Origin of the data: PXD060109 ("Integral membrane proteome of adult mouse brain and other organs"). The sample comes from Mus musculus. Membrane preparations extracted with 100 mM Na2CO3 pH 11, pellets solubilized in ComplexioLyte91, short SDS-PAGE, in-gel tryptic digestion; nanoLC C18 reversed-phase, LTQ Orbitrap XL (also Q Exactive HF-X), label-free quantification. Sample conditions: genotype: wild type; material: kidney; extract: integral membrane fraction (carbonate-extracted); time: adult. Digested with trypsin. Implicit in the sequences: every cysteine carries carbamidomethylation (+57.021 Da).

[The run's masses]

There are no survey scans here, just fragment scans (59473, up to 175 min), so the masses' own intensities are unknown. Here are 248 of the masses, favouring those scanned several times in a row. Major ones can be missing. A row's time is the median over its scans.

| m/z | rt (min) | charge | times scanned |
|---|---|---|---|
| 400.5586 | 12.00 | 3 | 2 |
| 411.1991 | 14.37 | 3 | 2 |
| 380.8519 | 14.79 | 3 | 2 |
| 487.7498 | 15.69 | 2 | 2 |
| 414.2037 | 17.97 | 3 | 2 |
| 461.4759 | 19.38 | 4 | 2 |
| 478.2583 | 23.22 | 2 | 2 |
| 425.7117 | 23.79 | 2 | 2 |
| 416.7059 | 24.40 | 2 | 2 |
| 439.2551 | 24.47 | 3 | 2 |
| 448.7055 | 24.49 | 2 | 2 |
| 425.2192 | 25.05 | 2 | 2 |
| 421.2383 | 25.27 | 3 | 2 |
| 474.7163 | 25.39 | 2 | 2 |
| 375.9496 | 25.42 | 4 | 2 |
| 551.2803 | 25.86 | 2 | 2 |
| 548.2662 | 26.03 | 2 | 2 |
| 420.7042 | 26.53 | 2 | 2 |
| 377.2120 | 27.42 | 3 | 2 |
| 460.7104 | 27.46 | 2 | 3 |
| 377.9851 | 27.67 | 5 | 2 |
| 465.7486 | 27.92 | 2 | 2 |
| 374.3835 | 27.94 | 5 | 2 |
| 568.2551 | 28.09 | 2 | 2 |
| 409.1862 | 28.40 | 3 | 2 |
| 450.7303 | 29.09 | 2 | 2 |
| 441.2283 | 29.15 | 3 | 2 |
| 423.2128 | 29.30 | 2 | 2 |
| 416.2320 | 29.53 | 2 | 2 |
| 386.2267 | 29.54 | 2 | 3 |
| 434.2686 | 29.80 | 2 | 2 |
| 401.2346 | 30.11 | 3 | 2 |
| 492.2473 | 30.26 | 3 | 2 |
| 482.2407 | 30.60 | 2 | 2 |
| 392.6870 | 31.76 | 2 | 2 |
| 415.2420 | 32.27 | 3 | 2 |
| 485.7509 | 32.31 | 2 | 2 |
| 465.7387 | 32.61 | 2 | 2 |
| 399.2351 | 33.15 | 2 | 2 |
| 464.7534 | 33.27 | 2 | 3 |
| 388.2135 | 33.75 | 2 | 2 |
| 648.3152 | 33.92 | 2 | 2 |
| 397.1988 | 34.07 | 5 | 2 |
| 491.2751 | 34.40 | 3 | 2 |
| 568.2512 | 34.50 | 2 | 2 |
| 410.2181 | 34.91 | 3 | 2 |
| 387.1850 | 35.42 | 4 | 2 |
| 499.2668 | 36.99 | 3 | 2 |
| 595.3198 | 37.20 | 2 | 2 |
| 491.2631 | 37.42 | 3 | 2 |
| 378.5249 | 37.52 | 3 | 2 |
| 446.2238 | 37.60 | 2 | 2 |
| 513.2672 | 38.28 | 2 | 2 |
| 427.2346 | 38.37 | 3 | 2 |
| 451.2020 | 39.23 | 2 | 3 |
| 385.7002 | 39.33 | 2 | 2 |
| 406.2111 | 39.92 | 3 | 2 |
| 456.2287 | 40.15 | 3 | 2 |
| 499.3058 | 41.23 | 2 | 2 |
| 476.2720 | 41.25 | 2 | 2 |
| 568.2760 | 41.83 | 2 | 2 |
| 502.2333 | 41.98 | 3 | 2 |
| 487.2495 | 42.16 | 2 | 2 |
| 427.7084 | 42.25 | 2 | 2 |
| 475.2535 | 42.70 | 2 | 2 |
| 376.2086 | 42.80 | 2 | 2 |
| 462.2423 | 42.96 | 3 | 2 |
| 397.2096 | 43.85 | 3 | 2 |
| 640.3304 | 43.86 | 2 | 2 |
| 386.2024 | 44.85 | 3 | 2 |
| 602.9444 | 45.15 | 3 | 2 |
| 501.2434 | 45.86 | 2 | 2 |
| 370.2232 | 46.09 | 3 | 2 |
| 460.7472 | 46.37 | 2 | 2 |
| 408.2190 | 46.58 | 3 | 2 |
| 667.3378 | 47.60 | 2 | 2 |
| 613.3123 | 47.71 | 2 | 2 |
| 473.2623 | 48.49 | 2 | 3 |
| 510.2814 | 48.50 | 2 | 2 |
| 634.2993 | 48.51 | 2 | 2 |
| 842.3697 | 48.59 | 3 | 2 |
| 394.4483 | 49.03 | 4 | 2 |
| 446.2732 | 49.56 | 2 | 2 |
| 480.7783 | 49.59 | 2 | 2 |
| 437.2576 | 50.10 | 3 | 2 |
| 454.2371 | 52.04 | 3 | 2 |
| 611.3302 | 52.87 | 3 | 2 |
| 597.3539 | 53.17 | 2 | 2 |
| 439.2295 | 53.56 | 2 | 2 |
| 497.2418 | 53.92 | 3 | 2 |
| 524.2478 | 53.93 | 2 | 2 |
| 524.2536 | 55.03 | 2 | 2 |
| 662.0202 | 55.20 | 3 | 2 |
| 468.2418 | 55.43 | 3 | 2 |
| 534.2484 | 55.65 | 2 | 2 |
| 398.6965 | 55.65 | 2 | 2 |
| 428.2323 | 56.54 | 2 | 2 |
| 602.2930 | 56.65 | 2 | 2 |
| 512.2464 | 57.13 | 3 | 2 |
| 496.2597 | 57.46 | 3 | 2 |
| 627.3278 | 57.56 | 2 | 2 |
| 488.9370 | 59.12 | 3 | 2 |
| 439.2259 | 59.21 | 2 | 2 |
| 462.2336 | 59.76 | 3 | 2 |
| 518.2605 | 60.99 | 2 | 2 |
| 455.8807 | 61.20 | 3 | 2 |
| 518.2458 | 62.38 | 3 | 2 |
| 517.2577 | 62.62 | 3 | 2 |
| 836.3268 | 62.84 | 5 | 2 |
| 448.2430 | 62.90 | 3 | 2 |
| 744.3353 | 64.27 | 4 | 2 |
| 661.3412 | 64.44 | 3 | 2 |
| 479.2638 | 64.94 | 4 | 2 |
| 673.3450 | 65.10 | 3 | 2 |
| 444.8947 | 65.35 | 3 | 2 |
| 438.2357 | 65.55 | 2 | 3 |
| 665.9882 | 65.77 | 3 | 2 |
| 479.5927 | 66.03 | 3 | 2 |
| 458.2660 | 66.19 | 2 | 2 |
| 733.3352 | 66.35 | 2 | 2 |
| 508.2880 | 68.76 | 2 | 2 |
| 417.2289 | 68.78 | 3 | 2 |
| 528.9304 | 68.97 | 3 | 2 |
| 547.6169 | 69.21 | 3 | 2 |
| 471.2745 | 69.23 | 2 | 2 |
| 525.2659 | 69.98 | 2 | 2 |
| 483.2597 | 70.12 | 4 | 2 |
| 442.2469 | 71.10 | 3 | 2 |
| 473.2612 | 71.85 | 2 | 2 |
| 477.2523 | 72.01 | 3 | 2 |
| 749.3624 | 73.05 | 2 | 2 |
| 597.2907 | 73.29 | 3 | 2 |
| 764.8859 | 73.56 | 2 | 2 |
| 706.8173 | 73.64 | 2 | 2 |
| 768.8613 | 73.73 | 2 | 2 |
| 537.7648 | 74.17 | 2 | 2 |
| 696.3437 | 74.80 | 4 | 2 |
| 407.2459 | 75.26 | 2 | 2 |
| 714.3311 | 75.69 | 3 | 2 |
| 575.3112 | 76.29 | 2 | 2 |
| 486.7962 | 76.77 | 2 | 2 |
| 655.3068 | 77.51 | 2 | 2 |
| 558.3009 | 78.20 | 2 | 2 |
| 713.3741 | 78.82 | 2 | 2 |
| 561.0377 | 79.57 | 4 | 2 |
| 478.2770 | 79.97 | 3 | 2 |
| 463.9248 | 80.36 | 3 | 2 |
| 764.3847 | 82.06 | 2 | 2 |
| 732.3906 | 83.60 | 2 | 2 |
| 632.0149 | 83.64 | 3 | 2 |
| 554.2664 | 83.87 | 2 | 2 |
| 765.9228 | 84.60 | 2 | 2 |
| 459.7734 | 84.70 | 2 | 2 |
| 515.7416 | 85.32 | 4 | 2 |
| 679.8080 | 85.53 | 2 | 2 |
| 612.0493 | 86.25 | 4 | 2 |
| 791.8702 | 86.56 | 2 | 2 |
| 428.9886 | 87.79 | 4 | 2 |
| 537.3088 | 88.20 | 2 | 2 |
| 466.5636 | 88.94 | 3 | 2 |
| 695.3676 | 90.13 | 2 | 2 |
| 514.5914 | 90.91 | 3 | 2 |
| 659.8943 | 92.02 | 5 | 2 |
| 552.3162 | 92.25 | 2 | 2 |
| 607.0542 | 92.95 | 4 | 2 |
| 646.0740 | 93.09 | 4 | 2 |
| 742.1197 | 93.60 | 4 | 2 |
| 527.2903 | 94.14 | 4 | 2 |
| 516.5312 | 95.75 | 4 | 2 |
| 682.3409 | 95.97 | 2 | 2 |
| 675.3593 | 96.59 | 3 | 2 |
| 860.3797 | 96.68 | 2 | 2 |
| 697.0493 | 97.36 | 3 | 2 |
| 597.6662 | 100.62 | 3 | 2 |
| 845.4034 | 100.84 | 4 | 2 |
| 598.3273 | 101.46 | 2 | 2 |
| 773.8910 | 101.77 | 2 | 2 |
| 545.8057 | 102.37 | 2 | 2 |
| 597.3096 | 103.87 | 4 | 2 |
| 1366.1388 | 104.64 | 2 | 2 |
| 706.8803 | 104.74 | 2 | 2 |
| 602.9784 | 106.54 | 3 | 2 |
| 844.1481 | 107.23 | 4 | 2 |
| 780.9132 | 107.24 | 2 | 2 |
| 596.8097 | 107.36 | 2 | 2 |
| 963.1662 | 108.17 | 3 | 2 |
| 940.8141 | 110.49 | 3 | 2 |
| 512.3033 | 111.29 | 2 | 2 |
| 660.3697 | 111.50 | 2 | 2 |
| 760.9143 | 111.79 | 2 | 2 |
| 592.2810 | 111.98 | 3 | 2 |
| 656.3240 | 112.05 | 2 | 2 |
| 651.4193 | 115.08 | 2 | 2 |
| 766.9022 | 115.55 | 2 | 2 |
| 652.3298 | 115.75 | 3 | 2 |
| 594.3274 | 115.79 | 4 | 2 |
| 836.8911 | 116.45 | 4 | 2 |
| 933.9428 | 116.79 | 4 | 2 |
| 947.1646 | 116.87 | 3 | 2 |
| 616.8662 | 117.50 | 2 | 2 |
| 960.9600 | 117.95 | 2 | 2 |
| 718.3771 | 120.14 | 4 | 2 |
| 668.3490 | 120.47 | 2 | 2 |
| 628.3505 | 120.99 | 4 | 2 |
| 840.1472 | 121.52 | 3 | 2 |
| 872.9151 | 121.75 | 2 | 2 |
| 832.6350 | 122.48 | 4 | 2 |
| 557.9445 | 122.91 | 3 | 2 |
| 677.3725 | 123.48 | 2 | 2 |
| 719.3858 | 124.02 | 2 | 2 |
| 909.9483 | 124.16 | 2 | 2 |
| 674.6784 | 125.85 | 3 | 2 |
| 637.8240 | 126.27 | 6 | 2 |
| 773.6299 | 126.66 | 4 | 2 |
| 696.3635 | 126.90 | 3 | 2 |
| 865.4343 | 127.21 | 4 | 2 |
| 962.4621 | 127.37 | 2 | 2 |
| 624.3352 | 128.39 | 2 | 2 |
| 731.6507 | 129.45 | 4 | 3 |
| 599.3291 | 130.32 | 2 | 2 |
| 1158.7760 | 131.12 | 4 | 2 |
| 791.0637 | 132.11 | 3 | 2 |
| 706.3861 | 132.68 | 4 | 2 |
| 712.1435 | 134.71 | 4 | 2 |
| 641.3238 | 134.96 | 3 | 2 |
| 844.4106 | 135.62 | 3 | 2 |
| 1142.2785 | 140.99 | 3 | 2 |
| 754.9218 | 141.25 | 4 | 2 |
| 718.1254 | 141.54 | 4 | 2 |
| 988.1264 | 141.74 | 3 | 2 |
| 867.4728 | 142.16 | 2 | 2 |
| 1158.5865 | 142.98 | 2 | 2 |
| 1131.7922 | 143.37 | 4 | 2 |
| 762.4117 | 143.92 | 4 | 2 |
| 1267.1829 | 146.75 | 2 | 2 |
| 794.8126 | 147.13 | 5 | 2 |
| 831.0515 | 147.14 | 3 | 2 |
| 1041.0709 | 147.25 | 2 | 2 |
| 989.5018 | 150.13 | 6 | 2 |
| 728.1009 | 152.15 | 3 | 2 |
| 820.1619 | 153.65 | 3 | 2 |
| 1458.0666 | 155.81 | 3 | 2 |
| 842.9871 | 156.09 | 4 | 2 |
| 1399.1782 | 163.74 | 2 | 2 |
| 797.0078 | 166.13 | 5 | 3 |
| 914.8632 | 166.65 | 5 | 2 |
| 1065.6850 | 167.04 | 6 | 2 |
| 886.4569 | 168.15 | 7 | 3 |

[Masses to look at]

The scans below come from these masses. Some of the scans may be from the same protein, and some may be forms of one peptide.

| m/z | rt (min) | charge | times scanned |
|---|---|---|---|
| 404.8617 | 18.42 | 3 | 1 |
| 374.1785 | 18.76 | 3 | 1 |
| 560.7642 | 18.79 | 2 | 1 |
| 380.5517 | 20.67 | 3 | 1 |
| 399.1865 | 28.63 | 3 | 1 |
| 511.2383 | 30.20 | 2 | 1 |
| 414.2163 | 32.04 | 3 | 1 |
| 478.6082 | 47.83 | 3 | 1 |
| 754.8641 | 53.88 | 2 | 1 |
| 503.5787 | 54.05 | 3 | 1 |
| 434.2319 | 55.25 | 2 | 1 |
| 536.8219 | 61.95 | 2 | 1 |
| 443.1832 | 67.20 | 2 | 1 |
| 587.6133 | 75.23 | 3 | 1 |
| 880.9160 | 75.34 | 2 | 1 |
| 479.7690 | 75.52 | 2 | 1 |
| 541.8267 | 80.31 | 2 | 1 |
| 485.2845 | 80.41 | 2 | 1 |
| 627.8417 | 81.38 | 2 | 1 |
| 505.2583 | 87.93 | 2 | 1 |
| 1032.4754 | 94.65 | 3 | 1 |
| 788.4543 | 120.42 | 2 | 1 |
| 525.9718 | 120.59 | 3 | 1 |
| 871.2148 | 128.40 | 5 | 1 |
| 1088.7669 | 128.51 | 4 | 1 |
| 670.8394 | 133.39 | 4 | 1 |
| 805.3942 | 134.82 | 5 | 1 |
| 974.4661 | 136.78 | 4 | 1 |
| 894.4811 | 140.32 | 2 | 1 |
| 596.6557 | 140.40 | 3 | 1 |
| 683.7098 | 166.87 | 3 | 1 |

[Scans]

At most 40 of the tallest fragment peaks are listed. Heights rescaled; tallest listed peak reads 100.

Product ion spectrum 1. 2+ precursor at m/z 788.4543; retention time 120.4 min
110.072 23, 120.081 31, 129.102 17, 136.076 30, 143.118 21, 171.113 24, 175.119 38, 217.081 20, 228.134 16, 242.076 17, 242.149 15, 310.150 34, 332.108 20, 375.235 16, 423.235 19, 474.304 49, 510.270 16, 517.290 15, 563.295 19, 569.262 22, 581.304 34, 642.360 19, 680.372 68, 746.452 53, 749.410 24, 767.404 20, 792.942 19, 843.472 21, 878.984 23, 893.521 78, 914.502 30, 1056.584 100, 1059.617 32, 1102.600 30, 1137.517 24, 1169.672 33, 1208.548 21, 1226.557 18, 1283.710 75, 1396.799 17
Interpretation: VFNRPILFDIVSR
Conf.: strong, 90%
Protein: Transient receptor potential cation channel subfamily V member 4 (Trpv4, Q9EPK8)
Marked peaks:
* 474.304 = y4+
* 175.119 = y1+
* 1059.617 = y9+
* 120.081 = immonium F
* 1102.600 = b9+
* 517.290 = b4+

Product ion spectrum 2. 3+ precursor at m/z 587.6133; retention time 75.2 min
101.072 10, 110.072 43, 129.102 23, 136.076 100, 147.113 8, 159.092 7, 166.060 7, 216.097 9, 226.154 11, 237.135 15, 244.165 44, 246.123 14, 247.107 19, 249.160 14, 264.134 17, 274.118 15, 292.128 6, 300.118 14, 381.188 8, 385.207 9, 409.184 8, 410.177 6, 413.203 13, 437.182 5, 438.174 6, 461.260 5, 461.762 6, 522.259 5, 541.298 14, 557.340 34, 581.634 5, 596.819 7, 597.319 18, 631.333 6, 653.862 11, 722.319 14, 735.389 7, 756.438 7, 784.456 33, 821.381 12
Interpretation: TNYYDGYQAQPLATR
Conf.: weak, 60%
Protein: Claudin-2 (Cldn2, O88552), if the peptide is right
Marked peaks:
* 136.076 = immonium Y
* 557.340 = y5+
* 821.381 = y14-H2O++
* 101.072 = immonium Q
* 216.097 = b2+
* 756.438 = y7+

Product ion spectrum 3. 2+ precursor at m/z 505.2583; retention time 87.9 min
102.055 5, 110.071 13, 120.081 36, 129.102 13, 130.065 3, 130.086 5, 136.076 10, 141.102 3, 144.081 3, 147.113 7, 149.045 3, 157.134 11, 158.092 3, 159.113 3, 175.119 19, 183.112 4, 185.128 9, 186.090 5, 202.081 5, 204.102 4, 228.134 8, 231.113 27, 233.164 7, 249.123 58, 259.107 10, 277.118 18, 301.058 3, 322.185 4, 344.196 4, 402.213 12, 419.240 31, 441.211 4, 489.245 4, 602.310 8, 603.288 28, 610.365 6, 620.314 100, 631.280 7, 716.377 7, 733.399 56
Interpretation: EFINSPFR
Conf.: very strong, 99%
Protein: Transient receptor potential cation channel subfamily V member 4 (Trpv4, Q9EPK8)
Marked peaks:
* 620.314 = y5+
* 249.123 = a2+
* 733.399 = y6+
* 120.081 = immonium F
* 419.240 = y3+
* 603.288 = y5-NH3+
* 175.119 = y1+
* 277.118 = b2+
* 402.213 = y3-NH3+
* 259.107 = b2-H2O+
* 228.134 = internal IN
* 602.310 = y5-H2O+
* 716.377 = y6-NH3+
* 102.055 = a1+
* 202.081 = internal NS
* 489.245 = y4-NH3+
* 322.185 = y2+
* 158.092 = y1-NH3+

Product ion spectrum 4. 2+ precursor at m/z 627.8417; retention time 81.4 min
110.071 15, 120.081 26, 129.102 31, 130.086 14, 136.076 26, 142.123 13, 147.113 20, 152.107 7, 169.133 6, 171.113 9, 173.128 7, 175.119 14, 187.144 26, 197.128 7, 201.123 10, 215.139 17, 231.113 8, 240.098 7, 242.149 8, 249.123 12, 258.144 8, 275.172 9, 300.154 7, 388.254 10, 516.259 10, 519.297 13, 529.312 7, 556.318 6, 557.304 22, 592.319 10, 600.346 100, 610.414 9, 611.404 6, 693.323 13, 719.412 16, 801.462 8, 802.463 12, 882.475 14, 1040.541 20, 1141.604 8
Interpretation: LTGTYSIMIQK
Conf.: very strong, 99%
Protein: Transient receptor potential cation channel subfamily V member 4 (Trpv4, Q9EPK8)
Marked peaks:
* 129.102 = y1-H2O+
* 187.144 = a2+
* 136.076 = immonium Y
* 1040.541 = y9+
* 147.113 = y1+
* 215.139 = b2+
* 719.412 = y6+
* 882.475 = y7+
* 130.086 = y1-NH3+
* 519.297 = y4+
* 388.254 = y3+
* 275.172 = y2+
* 258.144 = y2-NH3+
* 197.128 = b2-H2O+

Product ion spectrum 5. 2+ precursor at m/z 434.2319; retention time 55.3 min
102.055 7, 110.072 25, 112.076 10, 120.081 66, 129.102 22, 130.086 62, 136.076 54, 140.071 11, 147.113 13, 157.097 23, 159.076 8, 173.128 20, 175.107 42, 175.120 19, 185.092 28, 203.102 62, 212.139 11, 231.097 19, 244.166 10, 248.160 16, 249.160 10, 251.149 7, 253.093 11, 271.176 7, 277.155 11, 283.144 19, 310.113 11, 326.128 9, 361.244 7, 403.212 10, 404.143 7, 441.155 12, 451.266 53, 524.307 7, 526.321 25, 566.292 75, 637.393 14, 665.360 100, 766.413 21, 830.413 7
Interpretation: TTVDYLR
Conf.: very strong, 99%
Protein: Transient receptor potential cation channel subfamily V member 4 (Trpv4, Q9EPK8)
Marked peaks:
* 665.360 = y5+
* 566.292 = y4+
* 203.102 = b2+
* 136.076 = immonium Y
* 451.266 = y3+
* 175.107 = a2+
* 185.092 = b2-H2O+
* 766.413 = y6+
* 175.120 = y1+
* 277.155 = internal YL
* 249.160 = internal YL-CO
* 271.176 = y2-NH3+

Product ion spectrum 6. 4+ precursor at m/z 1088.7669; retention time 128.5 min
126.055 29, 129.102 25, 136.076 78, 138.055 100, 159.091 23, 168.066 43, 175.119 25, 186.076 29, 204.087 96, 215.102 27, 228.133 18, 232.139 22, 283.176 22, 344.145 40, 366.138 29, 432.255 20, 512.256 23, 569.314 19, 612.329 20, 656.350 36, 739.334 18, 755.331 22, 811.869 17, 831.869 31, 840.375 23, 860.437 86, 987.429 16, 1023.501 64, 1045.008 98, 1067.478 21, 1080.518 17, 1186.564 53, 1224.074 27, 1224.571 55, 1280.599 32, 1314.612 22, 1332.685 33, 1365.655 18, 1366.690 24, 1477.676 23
Interpretation: VDEVNWSHWNQNLGIINEDPGKSEIYQYYGFSHTVGR
Conf.: very strong, 99%
Protein: Transient receptor potential cation channel subfamily V member 4 (Trpv4, Q9EPK8)
Marked peaks:
* 1045.008 = y18++
* 860.437 = y8+
* 136.076 = immonium Y
* 1023.501 = y9+
* 1224.571 = y21++ iso1
* 1186.564 = y10+
* 344.145 = b3+
* 656.350 = y6+
* 1280.599 = y22++
* 831.869 = b14-NH3++
* 1224.074 = y21++
* 215.102 = b2+
* 175.119 = y1+
* 1477.676 = y12+
* 840.375 = b14++
* 512.256 = y9++
* 159.091 = immonium W
* 283.176 = internal PGK
* 755.331 = b12++
* 232.139 = y2+
* 1314.612 = y11+
* 432.255 = y4+
* 569.314 = y5+
* 1365.655 = y24++
* 739.334 = y12++
* 228.133 = internal NL
* 811.869 = b13++

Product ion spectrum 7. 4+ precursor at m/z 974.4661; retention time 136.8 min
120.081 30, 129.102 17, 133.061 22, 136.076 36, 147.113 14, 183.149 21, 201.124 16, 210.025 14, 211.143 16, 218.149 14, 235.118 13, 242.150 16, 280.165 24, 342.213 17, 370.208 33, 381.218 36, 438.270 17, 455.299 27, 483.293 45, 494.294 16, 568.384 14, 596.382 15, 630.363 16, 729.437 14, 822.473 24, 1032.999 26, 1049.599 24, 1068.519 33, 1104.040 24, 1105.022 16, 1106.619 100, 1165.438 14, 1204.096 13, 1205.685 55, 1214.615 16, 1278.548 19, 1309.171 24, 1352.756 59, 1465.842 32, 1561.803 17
Interpretation: DEGGYFYFGELPLSLAACTNQPHIVNYLTENPHK
Conf.: strong, 90%
Protein: Transient receptor potential cation channel subfamily V member 4 (Trpv4, Q9EPK8)
Marked peaks:
* 136.076 = immonium Y
* 381.218 = y3+
* 1068.519 = y18++
* 120.081 = immonium F
* 1032.999 = y17++
* 1104.040 = y19++
* 1309.171 = y23++
* 1278.548 = b11+
* 129.102 = y1-H2O+
* 1561.803 = y13+
* 1214.615 = y10+
* 1165.438 = b10+
* 147.113 = y1+
* 1204.096 = y21++
Looks chimeric with: IAGAGLLFVGGGIGGTILYAK/2 at m/z 974.57, with y2+ 218.149, b3+ 242.150, b5+ 370.208, b6+ 483.293, y4+ 494.294, y8+ 822.473, y11+ 1049.599, y12+ 1106.619, y13+ 1205.685, y14+ 1352.756, y15+ 1465.842

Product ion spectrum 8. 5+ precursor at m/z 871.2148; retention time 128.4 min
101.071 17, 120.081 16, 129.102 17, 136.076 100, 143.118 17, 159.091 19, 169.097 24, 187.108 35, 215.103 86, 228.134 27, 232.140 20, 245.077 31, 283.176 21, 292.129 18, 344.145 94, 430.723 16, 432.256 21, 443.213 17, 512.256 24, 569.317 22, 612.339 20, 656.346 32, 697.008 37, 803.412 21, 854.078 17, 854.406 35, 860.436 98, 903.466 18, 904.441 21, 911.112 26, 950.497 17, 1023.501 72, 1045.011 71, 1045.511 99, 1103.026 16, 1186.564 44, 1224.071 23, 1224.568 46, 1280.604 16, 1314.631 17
The same neutral mass as scan 6, at another charge and at about the same time. Recurring here: that scan's y8+, y9+, y9++, y10+, y11+, y18++, y21++ and y22++.
Interpretation: VDEVNWSHWNQNLGIINEDPGKSEIYQYYGFSHTVGR
Conf.: strong, 90%
Protein: Transient receptor potential cation channel subfamily V member 4 (Trpv4, Q9EPK8)
Marked peaks:
* 136.076 = immonium Y
* 1045.511 = y18++ iso1
* 860.436 = y8+
* 344.145 = b3+
* 215.103 = b2+
* 1023.501 = y9+
* 1045.011 = y18++
* 1224.568 = y21++ iso1
* 1186.564 = y10+
* 697.008 = y18+++
* 187.108 = a2+
* 854.406 = y22+++ iso1
* 656.346 = y6+
* 245.077 = internal DE
* 228.134 = internal NL
* 512.256 = y9++
* 1224.071 = y21++
* 569.317 = y5+
* 432.256 = y4+
* 283.176 = internal PGK
* 803.412 = y7+
* 232.140 = y2+
* 612.339 = internal PGKSEI
* 159.091 = immonium W
* 292.129 = internal YQ
* 854.078 = y22+++
* 443.213 = b4+
* 101.071 = immonium Q
* 1314.631 = y11+
* 430.723 = y8++
* 1280.604 = y22++
* 120.081 = immonium F

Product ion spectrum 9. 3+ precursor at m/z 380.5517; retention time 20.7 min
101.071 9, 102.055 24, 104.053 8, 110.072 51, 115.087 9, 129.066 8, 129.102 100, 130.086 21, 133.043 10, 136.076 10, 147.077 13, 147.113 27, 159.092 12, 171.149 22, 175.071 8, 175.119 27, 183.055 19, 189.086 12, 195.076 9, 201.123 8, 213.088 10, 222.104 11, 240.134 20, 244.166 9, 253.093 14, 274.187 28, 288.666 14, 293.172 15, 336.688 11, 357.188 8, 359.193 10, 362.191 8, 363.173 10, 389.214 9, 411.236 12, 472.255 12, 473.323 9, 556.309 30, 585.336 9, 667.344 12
Interpretation: VVEKQPQSPK
Conf.: strong, 90%
Protein: Transient receptor potential cation channel subfamily V member 4 (Trpv4, Q9EPK8)
Marked peaks:
* 129.102 = y1-H2O+
* 556.309 = y5+
* 147.113 = y1+
* 102.055 = immonium E
* 171.149 = a2+
* 130.086 = y1-NH3+
* 667.344 = y6-NH3+
* 244.166 = y2+
* 101.071 = immonium Q

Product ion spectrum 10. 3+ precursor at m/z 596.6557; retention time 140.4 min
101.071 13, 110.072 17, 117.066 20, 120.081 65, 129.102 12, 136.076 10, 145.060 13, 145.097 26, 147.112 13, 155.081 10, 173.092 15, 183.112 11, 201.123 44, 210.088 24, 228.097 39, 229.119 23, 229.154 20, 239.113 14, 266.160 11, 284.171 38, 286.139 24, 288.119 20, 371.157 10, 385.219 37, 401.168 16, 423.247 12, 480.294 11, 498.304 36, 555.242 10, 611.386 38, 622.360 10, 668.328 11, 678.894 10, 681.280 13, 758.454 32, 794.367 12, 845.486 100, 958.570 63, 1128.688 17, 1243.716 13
Interpretation: GSTADLDGLLSFLLTHK
Conf.: very strong, 99%
Protein: Transient receptor potential cation channel subfamily V member 4 (Trpv4, Q9EPK8)
Marked peaks:
* 845.486 = y7+
* 120.081 = immonium F
* 958.570 = y8+
* 201.123 = internal LS
* 228.097 = b3-H2O+
* 284.171 = y2+
* 611.386 = y5+
* 385.219 = y3+
* 498.304 = y4+
* 758.454 = y6+
* 145.097 = internal TA-CO
* 286.139 = internal LDG
* 229.119 = internal DL
* 288.119 = internal TAD
* 117.066 = a2+
* 110.072 = immonium H
* 401.168 = internal DLDG
* 173.092 = internal TA
* 239.113 = internal TH
* 145.060 = b2+
* 147.112 = y1+
* 129.102 = y1-H2O+
* 423.247 = y7++
* 183.112 = internal LS-H2O
* 266.160 = y2-H2O+
* 480.294 = y4-H2O+
* 622.360 = y11++
* 155.081 = internal TA-H2O
* 678.894 = y12++

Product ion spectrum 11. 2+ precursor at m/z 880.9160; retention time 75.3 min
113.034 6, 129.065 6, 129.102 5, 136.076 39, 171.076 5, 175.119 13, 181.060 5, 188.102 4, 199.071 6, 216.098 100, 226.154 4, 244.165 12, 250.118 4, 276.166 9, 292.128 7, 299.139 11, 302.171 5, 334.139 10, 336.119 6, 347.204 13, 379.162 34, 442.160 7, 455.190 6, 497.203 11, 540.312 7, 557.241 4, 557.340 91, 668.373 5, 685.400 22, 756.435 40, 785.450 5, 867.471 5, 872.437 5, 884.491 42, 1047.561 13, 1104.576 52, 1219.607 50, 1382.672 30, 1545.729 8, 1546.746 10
Interpretation: TNYYDGYQAQPLATR
Conf.: very strong, 99%
Protein: Claudin-2 (Cldn2, O88552)
Marked peaks:
* 216.098 = b2+
* 557.340 = y5+
* 1104.576 = y10+
* 1219.607 = y11+
* 884.491 = y8+
* 756.435 = y7+
* 136.076 = immonium Y
* 379.162 = b3+
* 1382.672 = y12+
* 685.400 = y6+
* 175.119 = y1+
* 1047.561 = y9+
* 347.204 = y3+
* 276.166 = y2+
* 1545.729 = y13+
* 292.128 = internal YQ
* 442.160 = internal YYD
* 540.312 = y5-NH3+
* 336.119 = internal YDG
* 199.071 = b2-NH3+
* 668.373 = y6-NH3+
* 867.471 = y8-NH3+
* 188.102 = a2+

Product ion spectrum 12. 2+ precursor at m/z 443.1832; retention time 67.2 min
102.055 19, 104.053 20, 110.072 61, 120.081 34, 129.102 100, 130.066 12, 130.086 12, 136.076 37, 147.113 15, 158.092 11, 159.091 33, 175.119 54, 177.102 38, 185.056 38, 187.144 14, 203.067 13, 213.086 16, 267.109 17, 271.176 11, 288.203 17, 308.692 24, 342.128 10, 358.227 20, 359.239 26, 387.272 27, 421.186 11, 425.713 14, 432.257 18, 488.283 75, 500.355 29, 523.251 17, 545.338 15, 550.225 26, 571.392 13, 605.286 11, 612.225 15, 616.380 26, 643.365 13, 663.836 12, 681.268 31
Interpretation: GFMEMDR
Conf.: strong, 95%
Protein: Lipid droplet-regulating VLDL assembly factor AUP1 (Aup1, P70295)
Marked peaks:
* 175.119 = y1+
* 177.102 = a2+
* 120.081 = immonium F
* 681.268 = y5+
* 550.225 = y4+
* 104.053 = immonium M
* 102.055 = immonium E
* 267.109 = y4-NH3++
* 158.092 = y1-NH3+
* 421.186 = y3+

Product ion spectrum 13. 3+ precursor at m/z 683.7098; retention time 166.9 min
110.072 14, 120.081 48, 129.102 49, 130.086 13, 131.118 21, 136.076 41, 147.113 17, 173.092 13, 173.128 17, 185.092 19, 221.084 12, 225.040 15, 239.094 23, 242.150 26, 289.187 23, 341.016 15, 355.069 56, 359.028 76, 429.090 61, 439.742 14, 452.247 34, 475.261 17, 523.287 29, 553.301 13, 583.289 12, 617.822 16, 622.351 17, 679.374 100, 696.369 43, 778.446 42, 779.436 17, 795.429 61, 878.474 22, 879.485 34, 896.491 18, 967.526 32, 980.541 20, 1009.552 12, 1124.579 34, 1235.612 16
Interpretation: none found

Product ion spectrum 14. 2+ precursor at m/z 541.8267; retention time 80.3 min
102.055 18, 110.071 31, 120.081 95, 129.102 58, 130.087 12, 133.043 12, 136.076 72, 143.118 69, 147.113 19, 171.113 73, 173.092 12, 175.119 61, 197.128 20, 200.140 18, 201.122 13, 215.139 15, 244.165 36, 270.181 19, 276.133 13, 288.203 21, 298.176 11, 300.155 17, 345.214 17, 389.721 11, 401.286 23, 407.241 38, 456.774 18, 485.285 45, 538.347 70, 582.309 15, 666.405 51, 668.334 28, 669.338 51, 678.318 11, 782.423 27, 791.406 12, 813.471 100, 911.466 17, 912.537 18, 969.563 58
Interpretation: IGVFQHIIR
Conf.: very strong, 99%
Protein: Transient receptor potential cation channel subfamily V member 4 (Trpv4, Q9EPK8)
Marked peaks:
* 813.471 = y6+
* 120.081 = immonium F
* 171.113 = b2+
* 538.347 = y4+
* 143.118 = a2+
* 175.119 = y1+
* 969.563 = y8+
* 666.405 = y5+
* 485.285 = y8++
* 407.241 = y6++
* 110.071 = immonium H
* 401.286 = y3+
* 288.203 = y2+
* 270.181 = b3+
* 456.774 = y7++
* 912.537 = y7+
* 276.133 = internal FQ

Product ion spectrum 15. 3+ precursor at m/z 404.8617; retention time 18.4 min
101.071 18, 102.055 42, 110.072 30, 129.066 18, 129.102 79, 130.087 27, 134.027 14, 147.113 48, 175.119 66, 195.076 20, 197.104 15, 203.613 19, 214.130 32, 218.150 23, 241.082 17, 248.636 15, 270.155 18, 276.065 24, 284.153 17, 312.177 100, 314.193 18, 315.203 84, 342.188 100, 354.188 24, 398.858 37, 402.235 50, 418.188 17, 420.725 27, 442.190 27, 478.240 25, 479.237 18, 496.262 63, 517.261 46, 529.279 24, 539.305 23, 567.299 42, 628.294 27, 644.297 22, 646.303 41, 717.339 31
Interpretation: QEDSGLRDHR
Conf.: strong, 90%
Protein: Lipid droplet-regulating VLDL assembly factor AUP1 (Aup1, P70295)
Marked peaks:
* 312.177 = y2+
* 175.119 = y1+
* 102.055 = immonium E
* 398.858 = parent-H2O+++
* 110.072 = immonium H
* 442.190 = b8-H2O++
* 420.725 = y7++
* 478.240 = y8++
* 101.071 = a1+
* 241.082 = b2-NH3+
Looks chimeric with: GRQPGAEDSPAK/3 at m/z 404.87, with y1+ 147.113, b2+ 214.130, y2+ 218.150, y3+ 315.203, b3+ 342.188, y4+ 402.235, b5+ 496.262, y5+ 517.261, b6+ 567.299, y6+ 646.303, y7+ 717.339

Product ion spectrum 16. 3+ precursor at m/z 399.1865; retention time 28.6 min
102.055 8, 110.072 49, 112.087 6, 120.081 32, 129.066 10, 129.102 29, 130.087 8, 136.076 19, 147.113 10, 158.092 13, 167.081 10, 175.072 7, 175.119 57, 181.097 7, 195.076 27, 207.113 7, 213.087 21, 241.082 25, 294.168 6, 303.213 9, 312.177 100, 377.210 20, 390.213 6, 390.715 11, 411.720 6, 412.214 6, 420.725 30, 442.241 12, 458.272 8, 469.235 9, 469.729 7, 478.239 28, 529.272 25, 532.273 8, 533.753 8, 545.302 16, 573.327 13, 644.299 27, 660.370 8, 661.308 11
Against scan 15, this peptide measures about 17.03 Da lighter. The peaks in common include that scan's y1+, y2+, y7++ and y8++.
Interpretation: [-17.0265]-QEDSGLRDHR
Conf.: very strong, 99%
Protein: Lipid droplet-regulating VLDL assembly factor AUP1 (Aup1, P70295)
Marked peaks:
* 312.177 = y2+
* 175.119 = y1+
* 110.072 = immonium H
* 420.725 = y7++
* 478.239 = y8++
* 241.082 = b2+
* 213.087 = a2+
* 377.210 = y6++
* 158.092 = y1-NH3+
* 442.241 = internal GLRD
* 469.235 = y8-H2O++
* 102.055 = immonium E
* 533.753 = y9-H2O++
* 469.729 = y8-NH3++
* 112.087 = immonium R-NH3
* 411.720 = y7-H2O++
* 294.168 = y2-H2O+
* 412.214 = y7-NH3++

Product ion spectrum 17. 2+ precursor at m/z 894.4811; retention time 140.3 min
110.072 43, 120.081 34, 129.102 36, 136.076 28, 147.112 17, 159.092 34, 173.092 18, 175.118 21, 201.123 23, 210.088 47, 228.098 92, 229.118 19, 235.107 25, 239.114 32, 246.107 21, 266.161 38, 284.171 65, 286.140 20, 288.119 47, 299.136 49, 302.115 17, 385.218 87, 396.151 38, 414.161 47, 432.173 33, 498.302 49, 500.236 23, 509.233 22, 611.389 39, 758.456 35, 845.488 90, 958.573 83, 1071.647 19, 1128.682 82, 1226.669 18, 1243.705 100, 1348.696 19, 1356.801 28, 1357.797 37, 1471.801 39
The same neutral mass as scan 10, in a different charge state and at about the same time. The peaks in common include scan 10's y1+, y2+, y3+, y4+, y5+, y6+, y7+ and y8+.
Interpretation: GSTADLDGLLSFLLTHK
Conf.: very strong, 99%
Protein: Transient receptor potential cation channel subfamily V member 4 (Trpv4, Q9EPK8)
Marked peaks:
* 1243.705 = y11+
* 228.098 = b3-H2O+
* 845.488 = y7+
* 385.218 = y3+
* 958.573 = y8+
* 1128.682 = y10+
* 284.171 = y2+
* 498.302 = y4+
* 299.136 = b4-H2O+
* 414.161 = b5-H2O+
* 288.119 = internal TAD
* 110.072 = immonium H
* 1471.801 = y13+
* 611.389 = y5+
* 266.161 = y2-H2O+
* 1357.797 = y12+ iso1
* 129.102 = y1-H2O+
* 758.456 = y6+
* 120.081 = immonium F
* 432.173 = b5+
* 239.114 = internal TH
* 1356.801 = y12+
* 235.107 = internal SF
* 201.123 = internal LS
* 246.107 = b3+
* 286.140 = internal LDG
* 229.118 = internal DL
* 1071.647 = y9+
* 173.092 = internal TA
* 1226.669 = y11-NH3+
* 147.112 = y1+

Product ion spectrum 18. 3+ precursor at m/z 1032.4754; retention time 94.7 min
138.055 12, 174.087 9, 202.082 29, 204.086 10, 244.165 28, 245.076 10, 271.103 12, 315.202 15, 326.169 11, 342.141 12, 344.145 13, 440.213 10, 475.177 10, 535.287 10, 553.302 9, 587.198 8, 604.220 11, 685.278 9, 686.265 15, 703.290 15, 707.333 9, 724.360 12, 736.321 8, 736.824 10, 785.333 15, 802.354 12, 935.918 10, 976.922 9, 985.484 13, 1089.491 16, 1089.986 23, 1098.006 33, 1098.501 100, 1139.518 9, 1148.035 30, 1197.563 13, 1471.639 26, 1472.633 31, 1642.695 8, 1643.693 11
Interpretation: NSSADEVVVPLDNLGNPNCDGHQQGYAPK
Conf.: strong, 90%
Protein: Transient receptor potential cation channel subfamily V member 4 (Trpv4, Q9EPK8)
Marked peaks:
* 1098.006 = y20++
* 1472.633 = y13+ iso1
* 202.082 = b2+
* 244.165 = y2+
* 1471.639 = y13+
* 1089.986 = y20-NH3++ iso1
* 1089.491 = y20-NH3++
* 686.265 = b7-NH3+
* 785.333 = b8-NH3+
* 315.202 = y3+
* 703.290 = b7+
* 344.145 = internal DEV
* 985.484 = y9+
* 271.103 = b3-H2O+
* 802.354 = b8+
* 342.141 = b4-H2O+
* 326.169 = internal PLD
* 1643.693 = y15+ iso1
* 604.220 = b6+
* 736.824 = y13++ iso1
* 535.287 = y5+
* 245.076 = internal DE
* 475.177 = b5+
* 440.213 = internal PLDN
* 685.278 = b7-H2O+
* 174.087 = a2+
* 587.198 = b6-NH3+
* 736.321 = y13++
* 1642.695 = y15+

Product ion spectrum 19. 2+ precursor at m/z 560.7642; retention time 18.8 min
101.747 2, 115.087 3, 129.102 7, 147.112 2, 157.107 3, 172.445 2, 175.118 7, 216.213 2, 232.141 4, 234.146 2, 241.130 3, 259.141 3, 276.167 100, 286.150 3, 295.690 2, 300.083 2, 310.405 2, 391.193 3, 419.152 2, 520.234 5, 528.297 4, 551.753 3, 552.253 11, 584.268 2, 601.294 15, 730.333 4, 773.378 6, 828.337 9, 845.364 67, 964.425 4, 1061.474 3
Interpretation: REVTDEDTR
Conf.: very strong, 99%
Protein: Transient receptor potential cation channel subfamily V member 4 (Trpv4, Q9EPK8)
Marked peaks:
* 276.167 = y2+
* 845.364 = b7+
* 601.294 = b5+
* 552.253 = parent-NH3++
* 828.337 = b7-NH3+
* 175.118 = y1+
* 520.234 = y4+
* 730.333 = b6+
* 964.425 = y8+
* 259.141 = y2-NH3+
* 157.107 = y1-H2O+
* 391.193 = y3+
* 286.150 = b2+
* 551.753 = parent-H2O++
* 584.268 = b5-NH3+

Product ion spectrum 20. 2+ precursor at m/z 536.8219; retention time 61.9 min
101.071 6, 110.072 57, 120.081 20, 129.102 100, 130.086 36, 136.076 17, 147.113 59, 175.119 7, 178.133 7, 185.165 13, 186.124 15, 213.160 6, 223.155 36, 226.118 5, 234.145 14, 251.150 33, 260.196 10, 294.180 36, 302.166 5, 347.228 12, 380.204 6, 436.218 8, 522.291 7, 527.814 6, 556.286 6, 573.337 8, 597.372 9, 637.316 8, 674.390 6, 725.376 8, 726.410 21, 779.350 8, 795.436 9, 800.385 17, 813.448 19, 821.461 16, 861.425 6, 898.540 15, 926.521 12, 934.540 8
Interpretation: RVELVESLK
Conf.: very strong, 98%
Protein: Lipid droplet-regulating VLDL assembly factor AUP1 (Aup1, P70295)
Marked peaks:
* 129.102 = y1-H2O+
* 147.113 = y1+
* 130.086 = y1-NH3+
* 726.410 = b6+
* 813.448 = b7+
* 926.521 = b8+
* 347.228 = y3+
* 260.196 = y2+
* 795.436 = b7-H2O+
* 597.372 = b5+
* 527.814 = parent-H2O++

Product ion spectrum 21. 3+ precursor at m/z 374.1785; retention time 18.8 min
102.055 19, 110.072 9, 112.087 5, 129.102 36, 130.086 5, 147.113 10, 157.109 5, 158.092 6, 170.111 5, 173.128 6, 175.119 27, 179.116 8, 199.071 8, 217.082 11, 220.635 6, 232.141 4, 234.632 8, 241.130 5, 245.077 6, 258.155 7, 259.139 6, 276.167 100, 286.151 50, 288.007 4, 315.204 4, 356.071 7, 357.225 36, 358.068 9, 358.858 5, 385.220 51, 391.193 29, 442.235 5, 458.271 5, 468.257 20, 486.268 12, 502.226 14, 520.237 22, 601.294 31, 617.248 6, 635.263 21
The same neutral mass as scan 19, in a different charge state and at about the same time. The peaks in common include that scan's b2+, b5+, y1+, y2+, y3+ and y4+.
Interpretation: REVTDEDTR
Conf.: very strong, 99%
Protein: Transient receptor potential cation channel subfamily V member 4 (Trpv4, Q9EPK8)
Marked peaks:
* 276.167 = y2+
* 385.220 = b3+
* 286.151 = b2+
* 357.225 = a3+
* 601.294 = b5+
* 391.193 = y3+
* 175.119 = y1+
* 520.237 = y4+
* 635.263 = y5+
* 468.257 = b4-H2O+
* 102.055 = immonium E
* 502.226 = y4-H2O+
* 486.268 = b4+
* 217.082 = internal TD
* 234.632 = b4-H2O++
* 199.071 = internal TD-H2O
* 258.155 = a2+
* 158.092 = y1-NH3+
* 245.077 = internal DE
* 259.139 = y2-NH3+
* 617.248 = y5-H2O+
* 458.271 = a4+
* 112.087 = immonium R-NH3
* 157.109 = y1-H2O+

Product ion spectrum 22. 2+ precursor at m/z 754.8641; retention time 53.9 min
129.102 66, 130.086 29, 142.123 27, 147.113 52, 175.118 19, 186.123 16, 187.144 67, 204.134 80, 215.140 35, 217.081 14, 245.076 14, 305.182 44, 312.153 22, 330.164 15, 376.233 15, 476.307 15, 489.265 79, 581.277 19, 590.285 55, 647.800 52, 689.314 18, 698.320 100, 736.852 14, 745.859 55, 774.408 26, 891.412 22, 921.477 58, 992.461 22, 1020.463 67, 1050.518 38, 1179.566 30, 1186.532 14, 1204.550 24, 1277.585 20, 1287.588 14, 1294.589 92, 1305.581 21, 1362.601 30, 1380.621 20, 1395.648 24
Interpretation: LTDEEFREPSTGK
Conf.: very strong, 99%
Protein: Transient receptor potential cation channel subfamily V member 4 (Trpv4, Q9EPK8)
Marked peaks:
* 698.320 = y12++
* 1294.589 = y11+
* 204.134 = y2+
* 489.265 = y5+
* 187.144 = a2+
* 1020.463 = b8+
* 129.102 = y1-H2O+
* 921.477 = y8+
* 590.285 = y10++
* 745.859 = parent-H2O++
* 147.113 = y1+
* 647.800 = y11++
* 305.182 = y3+
* 1050.518 = y9+
* 215.140 = b2+
* 1179.566 = y10+
* 1362.601 = b12+
* 130.086 = y1-NH3+
* 774.408 = y7+
* 1204.550 = b10+
* 1395.648 = y12+
* 891.412 = b7+
* 312.153 = b3-H2O+
* 992.461 = a8+
* 1305.581 = b11+
* 581.277 = y10-H2O++
* 689.314 = y12-H2O++
* 186.123 = y2-H2O+
* 330.164 = b3+
* 245.076 = internal DE
* 217.081 = internal TD
* 1287.588 = b11-H2O+
* 1186.532 = b10-H2O+

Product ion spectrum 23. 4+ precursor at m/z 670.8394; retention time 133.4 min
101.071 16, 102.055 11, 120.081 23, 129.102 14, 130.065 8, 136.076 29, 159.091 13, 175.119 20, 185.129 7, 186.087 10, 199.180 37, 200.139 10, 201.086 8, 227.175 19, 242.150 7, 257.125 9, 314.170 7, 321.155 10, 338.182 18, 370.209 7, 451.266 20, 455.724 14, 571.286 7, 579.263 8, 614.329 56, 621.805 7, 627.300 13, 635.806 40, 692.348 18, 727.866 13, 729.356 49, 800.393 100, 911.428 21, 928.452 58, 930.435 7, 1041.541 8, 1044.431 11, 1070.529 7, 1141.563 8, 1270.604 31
Interpretation: LLNNGDKWEAEIAANIQADYLYR
Conf.: very strong, 99%
Protein: NADH dehydrogenase [ubiquinone] iron-sulfur protein 8, mitochondrial (Ndufs8, Q8K3J1)
Marked peaks:
* 800.393 = y6+
* 928.452 = y7+
* 614.329 = y4+
* 729.356 = y5+
* 635.806 = b11++
* 199.180 = a2+
* 1270.604 = b11+
* 136.076 = immonium Y
* 911.428 = y7-NH3+
* 175.119 = y1+
* 451.266 = y3+
* 227.175 = b2+
* 338.182 = y2+
* 692.348 = b12++
* 101.071 = immonium Q
* 455.724 = y7-H2O++
* 727.866 = b13++
* 159.091 = immonium W
* 102.055 = immonium E
* 186.087 = internal AN
* 321.155 = y2-NH3+
* 257.125 = internal AAN
* 1141.563 = b10+
* 201.086 = internal EA
* 1041.541 = y8+
* 242.150 = internal IQ
* 1070.529 = b9+
* 571.286 = b10++
* 370.209 = internal IAAN
* 314.170 = internal AEI
* 185.129 = internal IA

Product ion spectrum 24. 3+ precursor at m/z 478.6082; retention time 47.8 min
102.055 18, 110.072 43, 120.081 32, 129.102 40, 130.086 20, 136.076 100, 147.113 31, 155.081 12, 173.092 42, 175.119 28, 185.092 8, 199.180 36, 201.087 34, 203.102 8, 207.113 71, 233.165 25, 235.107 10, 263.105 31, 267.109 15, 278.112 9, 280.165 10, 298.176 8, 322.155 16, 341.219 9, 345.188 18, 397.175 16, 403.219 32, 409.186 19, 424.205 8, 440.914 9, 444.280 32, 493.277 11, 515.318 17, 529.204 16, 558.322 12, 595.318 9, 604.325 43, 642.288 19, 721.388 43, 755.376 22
Interpretation: LLHESHLKDLTK
Conf.: strong, 90%
Protein: Anoctamin-6 (Ano6, Q6P9J9)
Marked peaks:
* 110.072 = immonium H
* 604.325 = y10++
* 129.102 = y1-H2O+
* 199.180 = a2+
* 403.219 = y10+++
* 147.113 = y1+
* 130.086 = y1-NH3+
* 102.055 = immonium E
* 493.277 = b4+
* 595.318 = y10-H2O++
* 440.914 = y11+++

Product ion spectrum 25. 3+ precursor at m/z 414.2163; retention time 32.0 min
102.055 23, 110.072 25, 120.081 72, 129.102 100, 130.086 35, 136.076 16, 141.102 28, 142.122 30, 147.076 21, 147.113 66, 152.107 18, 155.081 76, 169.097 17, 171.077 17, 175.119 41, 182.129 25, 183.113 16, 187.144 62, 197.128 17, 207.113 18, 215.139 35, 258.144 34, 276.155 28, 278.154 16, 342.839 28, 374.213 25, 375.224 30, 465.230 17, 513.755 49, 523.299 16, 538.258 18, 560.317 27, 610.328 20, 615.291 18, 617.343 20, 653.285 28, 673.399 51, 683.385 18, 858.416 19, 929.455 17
Interpretation: LTPADKAEHMK
Conf.: very strong, 99%
Protein: Lipid droplet-regulating VLDL assembly factor AUP1 (Aup1, P70295)
Marked peaks:
* 129.102 = y1-H2O+
* 147.113 = y1+
* 187.144 = a2+
* 513.755 = y9++
* 130.086 = y1-NH3+
* 215.139 = b2+
* 342.839 = y9+++
* 110.072 = immonium H
* 102.055 = immonium E
* 858.416 = y7+
* 615.291 = y5+
* 929.455 = y8+
* 465.230 = y8++
* 197.128 = b2-H2O+
* 278.154 = y2+

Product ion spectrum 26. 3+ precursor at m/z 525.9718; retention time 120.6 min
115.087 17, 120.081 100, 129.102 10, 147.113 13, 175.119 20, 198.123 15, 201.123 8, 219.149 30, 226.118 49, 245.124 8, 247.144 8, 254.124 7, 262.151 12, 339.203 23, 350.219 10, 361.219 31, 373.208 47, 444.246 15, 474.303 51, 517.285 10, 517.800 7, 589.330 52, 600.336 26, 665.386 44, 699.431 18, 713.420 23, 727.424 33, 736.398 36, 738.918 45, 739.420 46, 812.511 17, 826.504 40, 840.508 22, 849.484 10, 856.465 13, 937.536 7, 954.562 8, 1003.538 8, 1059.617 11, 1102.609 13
The same neutral mass as scan 1, at another charge and at about the same time. The peaks in common include scan 1's b4+, b9+, y1+, y4+ and y9+.
Interpretation: VFNRPILFDIVSR
Conf.: very strong, 99%
Protein: Transient receptor potential cation channel subfamily V member 4 (Trpv4, Q9EPK8)
Marked peaks:
* 120.081 = immonium F
* 589.330 = y5+
* 474.303 = y4+
* 739.420 = y12++ iso1
* 738.918 = y12++
* 665.386 = y11++
* 736.398 = y6+
* 727.424 = b6+
* 361.219 = y3+
* 219.149 = a2+
* 840.508 = b7+
* 175.119 = y1+
* 699.431 = a6+
* 812.511 = a7+
* 1102.609 = b9+
* 262.151 = y2+
* 1059.617 = y9+
* 517.285 = b4+
* 849.484 = y7+
* 245.124 = y2-NH3+
* 247.144 = b2+

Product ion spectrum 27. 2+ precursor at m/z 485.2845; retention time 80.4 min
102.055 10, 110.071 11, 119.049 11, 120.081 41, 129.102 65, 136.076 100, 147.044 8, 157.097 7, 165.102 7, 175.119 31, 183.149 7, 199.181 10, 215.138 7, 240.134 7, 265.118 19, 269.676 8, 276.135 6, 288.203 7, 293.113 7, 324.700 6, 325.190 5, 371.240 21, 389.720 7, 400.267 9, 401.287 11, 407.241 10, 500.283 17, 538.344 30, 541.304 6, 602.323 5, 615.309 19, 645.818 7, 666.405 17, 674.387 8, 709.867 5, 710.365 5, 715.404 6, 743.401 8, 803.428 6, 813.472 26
Against scan 14, the neutral mass is about 113.08 Da lighter. The peaks in common include scan 14's y1+, y2+, y3+, y4+, y5+, y6+ and y6++. Shifted by that mass: that scan's b3+ to 157.097 (b2+ here).
Interpretation: GVFQHIIR
Conf.: very strong, 99%
Protein: Transient receptor potential cation channel subfamily V member 4 (Trpv4, Q9EPK8)
Marked peaks:
* 129.102 = a2+
* 120.081 = immonium F
* 175.119 = y1+
* 538.344 = y4+
* 813.472 = y6+
* 666.405 = y5+
* 110.071 = immonium H
* 401.287 = y3+
* 407.241 = y6++
* 269.676 = y4++
* 389.720 = b7-NH3++
* 288.203 = y2+
* 157.097 = b2+
* 276.135 = internal FQ
* 325.190 = y5-NH3++

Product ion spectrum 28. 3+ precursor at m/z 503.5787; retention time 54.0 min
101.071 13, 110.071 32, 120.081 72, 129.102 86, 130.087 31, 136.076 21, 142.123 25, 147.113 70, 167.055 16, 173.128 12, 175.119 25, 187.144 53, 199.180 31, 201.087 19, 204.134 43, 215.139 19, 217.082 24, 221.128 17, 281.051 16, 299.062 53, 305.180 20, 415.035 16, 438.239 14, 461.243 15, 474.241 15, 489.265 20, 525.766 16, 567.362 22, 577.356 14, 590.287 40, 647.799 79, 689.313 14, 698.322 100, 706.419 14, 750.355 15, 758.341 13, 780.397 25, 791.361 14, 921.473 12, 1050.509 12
The same neutral mass as scan 22, at another charge and at about the same time. Shared peaks include scan 22's y2+, y3+, y5+, y8+, y9+, y10++, y11++ and y12++.
Interpretation: LTDEEFREPSTGK
Conf.: very strong, 99%
Protein: Transient receptor potential cation channel subfamily V member 4 (Trpv4, Q9EPK8)
Marked peaks:
* 698.322 = y12++
* 129.102 = y1-H2O+
* 647.799 = y11++
* 120.081 = immonium F
* 147.113 = y1+
* 187.144 = a2+
* 204.134 = y2+
* 590.287 = y10++
* 130.087 = y1-NH3+
* 217.082 = internal TD
* 305.180 = y3+
* 489.265 = y5+
* 215.139 = b2+
* 525.766 = y9++
* 461.243 = y8++
* 689.313 = y12-H2O++
* 921.473 = y8+
* 1050.509 = y9+

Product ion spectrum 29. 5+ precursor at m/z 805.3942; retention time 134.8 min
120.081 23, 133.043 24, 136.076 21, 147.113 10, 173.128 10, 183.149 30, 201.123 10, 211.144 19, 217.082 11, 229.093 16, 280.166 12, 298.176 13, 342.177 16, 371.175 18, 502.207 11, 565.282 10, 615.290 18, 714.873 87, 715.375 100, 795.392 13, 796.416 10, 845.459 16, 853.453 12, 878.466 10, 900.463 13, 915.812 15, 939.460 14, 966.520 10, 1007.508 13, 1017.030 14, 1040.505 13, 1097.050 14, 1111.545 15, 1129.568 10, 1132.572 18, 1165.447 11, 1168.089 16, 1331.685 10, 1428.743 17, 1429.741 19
Relative to scan 7, the neutral mass is about 128.10 Da heavier. The peaks in common include scan 7's b10+ and y1+. Moved by the same mass, divided by the ion's charge: scan 7's y17++ to 1097.050 (y18++ here), y18++ to 1132.572 (y19++ here), y19++ to 1168.089 (y20++ here).
Interpretation: DEGGYFYFGELPLSLAACTNQPHIVNYLTENPHKK
Conf.: strong, 90%
Protein: Transient receptor potential cation channel subfamily V member 4 (Trpv4, Q9EPK8)
Marked peaks:
* 133.043 = immonium C(cam)
* 120.081 = immonium F
* 136.076 = immonium Y
* 1429.741 = y25++
* 1132.572 = y19++
* 845.459 = y14++
* 1168.089 = y20++
* 915.812 = y24+++
* 1097.050 = y18++
* 1017.030 = y17++
* 298.176 = internal PLS
* 280.166 = internal PLS-H2O
* 853.453 = y7+
* 217.082 = a2+
* 1165.447 = b10+
* 147.113 = y1+
Looks chimeric with: NNLCLPICPPNIESMEILGTK/3 at m/z 805.07, with b2+ 229.093, b3+ 342.177, b4+ 502.207, b5+ 615.290, y8+ 878.466, y9+ 1007.508, y12+ 1331.685, y13+ 1428.743

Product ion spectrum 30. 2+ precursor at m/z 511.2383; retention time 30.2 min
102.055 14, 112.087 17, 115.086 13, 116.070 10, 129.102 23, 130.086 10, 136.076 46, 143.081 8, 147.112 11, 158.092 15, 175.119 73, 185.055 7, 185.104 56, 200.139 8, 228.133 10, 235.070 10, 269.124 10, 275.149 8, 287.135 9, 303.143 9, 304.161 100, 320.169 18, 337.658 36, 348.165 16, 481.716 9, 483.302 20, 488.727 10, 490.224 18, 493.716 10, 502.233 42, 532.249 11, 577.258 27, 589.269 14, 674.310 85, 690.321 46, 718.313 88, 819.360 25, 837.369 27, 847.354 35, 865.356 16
Interpretation: [+27.9949]-RYPSGEER
Conf.: strong, 90%
Protein: NADH dehydrogenase [ubiquinone] iron-sulfur protein 8, mitochondrial (Ndufs8, Q8K3J1)
Marked peaks:
* 304.161 = y2+
* 718.313 = b6+
* 674.310 = y6+
* 175.119 = y1+
* 185.104 = b1+
* 136.076 = immonium Y
* 690.321 = a6+
* 502.233 = parent-H2O++
* 337.658 = y6++
* 847.354 = b7+
* 837.369 = y7+
* 577.258 = y5+
* 819.360 = y7-H2O+
* 320.169 = a2+
* 490.224 = y4+
* 112.087 = immonium R-NH3
* 348.165 = b2+
* 158.092 = y1-NH3+
* 589.269 = b5+
* 102.055 = immonium E
* 532.249 = b4+
* 287.135 = y2-NH3+

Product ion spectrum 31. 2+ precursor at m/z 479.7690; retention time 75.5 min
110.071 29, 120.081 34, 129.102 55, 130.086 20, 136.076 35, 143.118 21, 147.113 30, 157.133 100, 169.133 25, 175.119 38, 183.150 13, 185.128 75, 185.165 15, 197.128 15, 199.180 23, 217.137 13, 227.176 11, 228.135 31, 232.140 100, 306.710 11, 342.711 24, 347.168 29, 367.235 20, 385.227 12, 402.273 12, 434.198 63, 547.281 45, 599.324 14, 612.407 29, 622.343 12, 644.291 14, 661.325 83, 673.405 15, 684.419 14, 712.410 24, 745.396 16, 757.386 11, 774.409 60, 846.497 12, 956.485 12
Interpretation: ALLNLSN[+0.9840]GR
Conf.: very strong, 99%
Protein: Transient receptor potential cation channel subfamily V member 4 (Trpv4, Q9EPK8)
Marked peaks:
* 232.140 = y2+
* 157.133 = a2+
* 661.325 = y6+
* 185.128 = b2+
* 434.198 = y4+
* 774.409 = y7+
* 547.281 = y5+
* 175.119 = y1+
* 228.135 = internal LN
* 347.168 = y3+
* 199.180 = internal LL-CO
* 227.176 = internal LL
* 757.386 = y7-NH3+

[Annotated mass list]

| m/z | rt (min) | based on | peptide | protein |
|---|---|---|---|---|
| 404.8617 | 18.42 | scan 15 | QEDSGLRDHR | Aup1 |
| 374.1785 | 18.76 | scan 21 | REVTDEDTR | Trpv4 |
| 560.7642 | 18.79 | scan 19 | REVTDEDTR | Trpv4 |
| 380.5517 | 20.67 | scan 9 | VVEKQPQSPK | Trpv4 |
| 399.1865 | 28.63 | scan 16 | [-17.0265]-QEDSGLRDHR | Aup1 |
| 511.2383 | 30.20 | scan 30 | [+27.9949]-RYPSGEER | Ndufs8 |
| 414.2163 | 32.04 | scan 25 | LTPADKAEHMK | Aup1 |
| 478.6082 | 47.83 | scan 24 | LLHESHLKDLTK | Ano6 |
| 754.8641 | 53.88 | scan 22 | LTDEEFREPSTGK | Trpv4 |
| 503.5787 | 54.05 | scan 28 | LTDEEFREPSTGK | Trpv4 |
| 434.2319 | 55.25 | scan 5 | TTVDYLR | Trpv4 |
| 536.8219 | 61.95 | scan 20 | RVELVESLK | Aup1 |
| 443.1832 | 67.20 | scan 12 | GFMEMDR | Aup1 |
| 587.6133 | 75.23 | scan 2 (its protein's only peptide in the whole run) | TNYYDGYQAQPLATR (uncertain) | Cldn2, if the peptide is right (rests on one peptide) |
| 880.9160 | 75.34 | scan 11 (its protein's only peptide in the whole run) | TNYYDGYQAQPLATR | Cldn2 (rests on one peptide) |
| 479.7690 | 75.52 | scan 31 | ALLNLSN[+0.9840]GR | Trpv4 |
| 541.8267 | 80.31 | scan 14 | IGVFQHIIR | Trpv4 |
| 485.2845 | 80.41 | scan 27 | GVFQHIIR | Trpv4 |
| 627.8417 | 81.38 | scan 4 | LTGTYSIMIQK | Trpv4 |
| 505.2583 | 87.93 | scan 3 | EFINSPFR | Trpv4 |
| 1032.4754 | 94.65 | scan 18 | NSSADEVVVPLDNLGNPNCDGHQQGYAPK | Trpv4 |
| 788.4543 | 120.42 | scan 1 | VFNRPILFDIVSR | Trpv4 |
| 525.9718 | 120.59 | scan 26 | VFNRPILFDIVSR | Trpv4 |
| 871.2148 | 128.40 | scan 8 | VDEVNWSHWNQNLGIINEDPGKSEIYQYYGFSHTVGR | Trpv4 |
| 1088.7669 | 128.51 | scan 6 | VDEVNWSHWNQNLGIINEDPGKSEIYQYYGFSHTVGR | Trpv4 |
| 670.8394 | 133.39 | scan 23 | LLNNGDKWEAEIAANIQADYLYR | Ndufs8 |
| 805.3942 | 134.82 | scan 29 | DEGGYFYFGELPLSLAACTNQPHIVNYLTENPHKK | Trpv4 |
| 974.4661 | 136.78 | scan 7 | DEGGYFYFGELPLSLAACTNQPHIVNYLTENPHK | Trpv4 |
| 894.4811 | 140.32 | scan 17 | GSTADLDGLLSFLLTHK | Trpv4 |
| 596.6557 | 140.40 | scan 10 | GSTADLDGLLSFLLTHK | Trpv4 |
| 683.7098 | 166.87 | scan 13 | not assigned | - |

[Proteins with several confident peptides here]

- Scans 1, 3, 4, 5, 6, 7, 8, 9, 10, 14, 17, 18, 19, 21, 22, 26, 27, 28, 29 and 31: 15 peptides of Transient receptor potential cation channel subfamily V member 4 (Trpv4, Q9EPK8). These scans cover residues 127-136, 148-177, 180-192, 198-206, 225-232, 277-311, 383-400, 504-510, 598-608, 780-816 and 835-863 of its 871 residues.
- Scans 12, 15, 16, 20 and 25: 4 peptides of Lipid droplet-regulating VLDL assembly factor AUP1 (Aup1, P70295). These scans cover residues 79-88, 128-143 and 259-269 of its 410 residues.
- Scans 23 and 30: 2 peptides of NADH dehydrogenase [ubiquinone] iron-sulfur protein 8, mitochondrial (Ndufs8, Q8K3J1). These scans cover residues 105-112 and 190-212 of its 212 residues.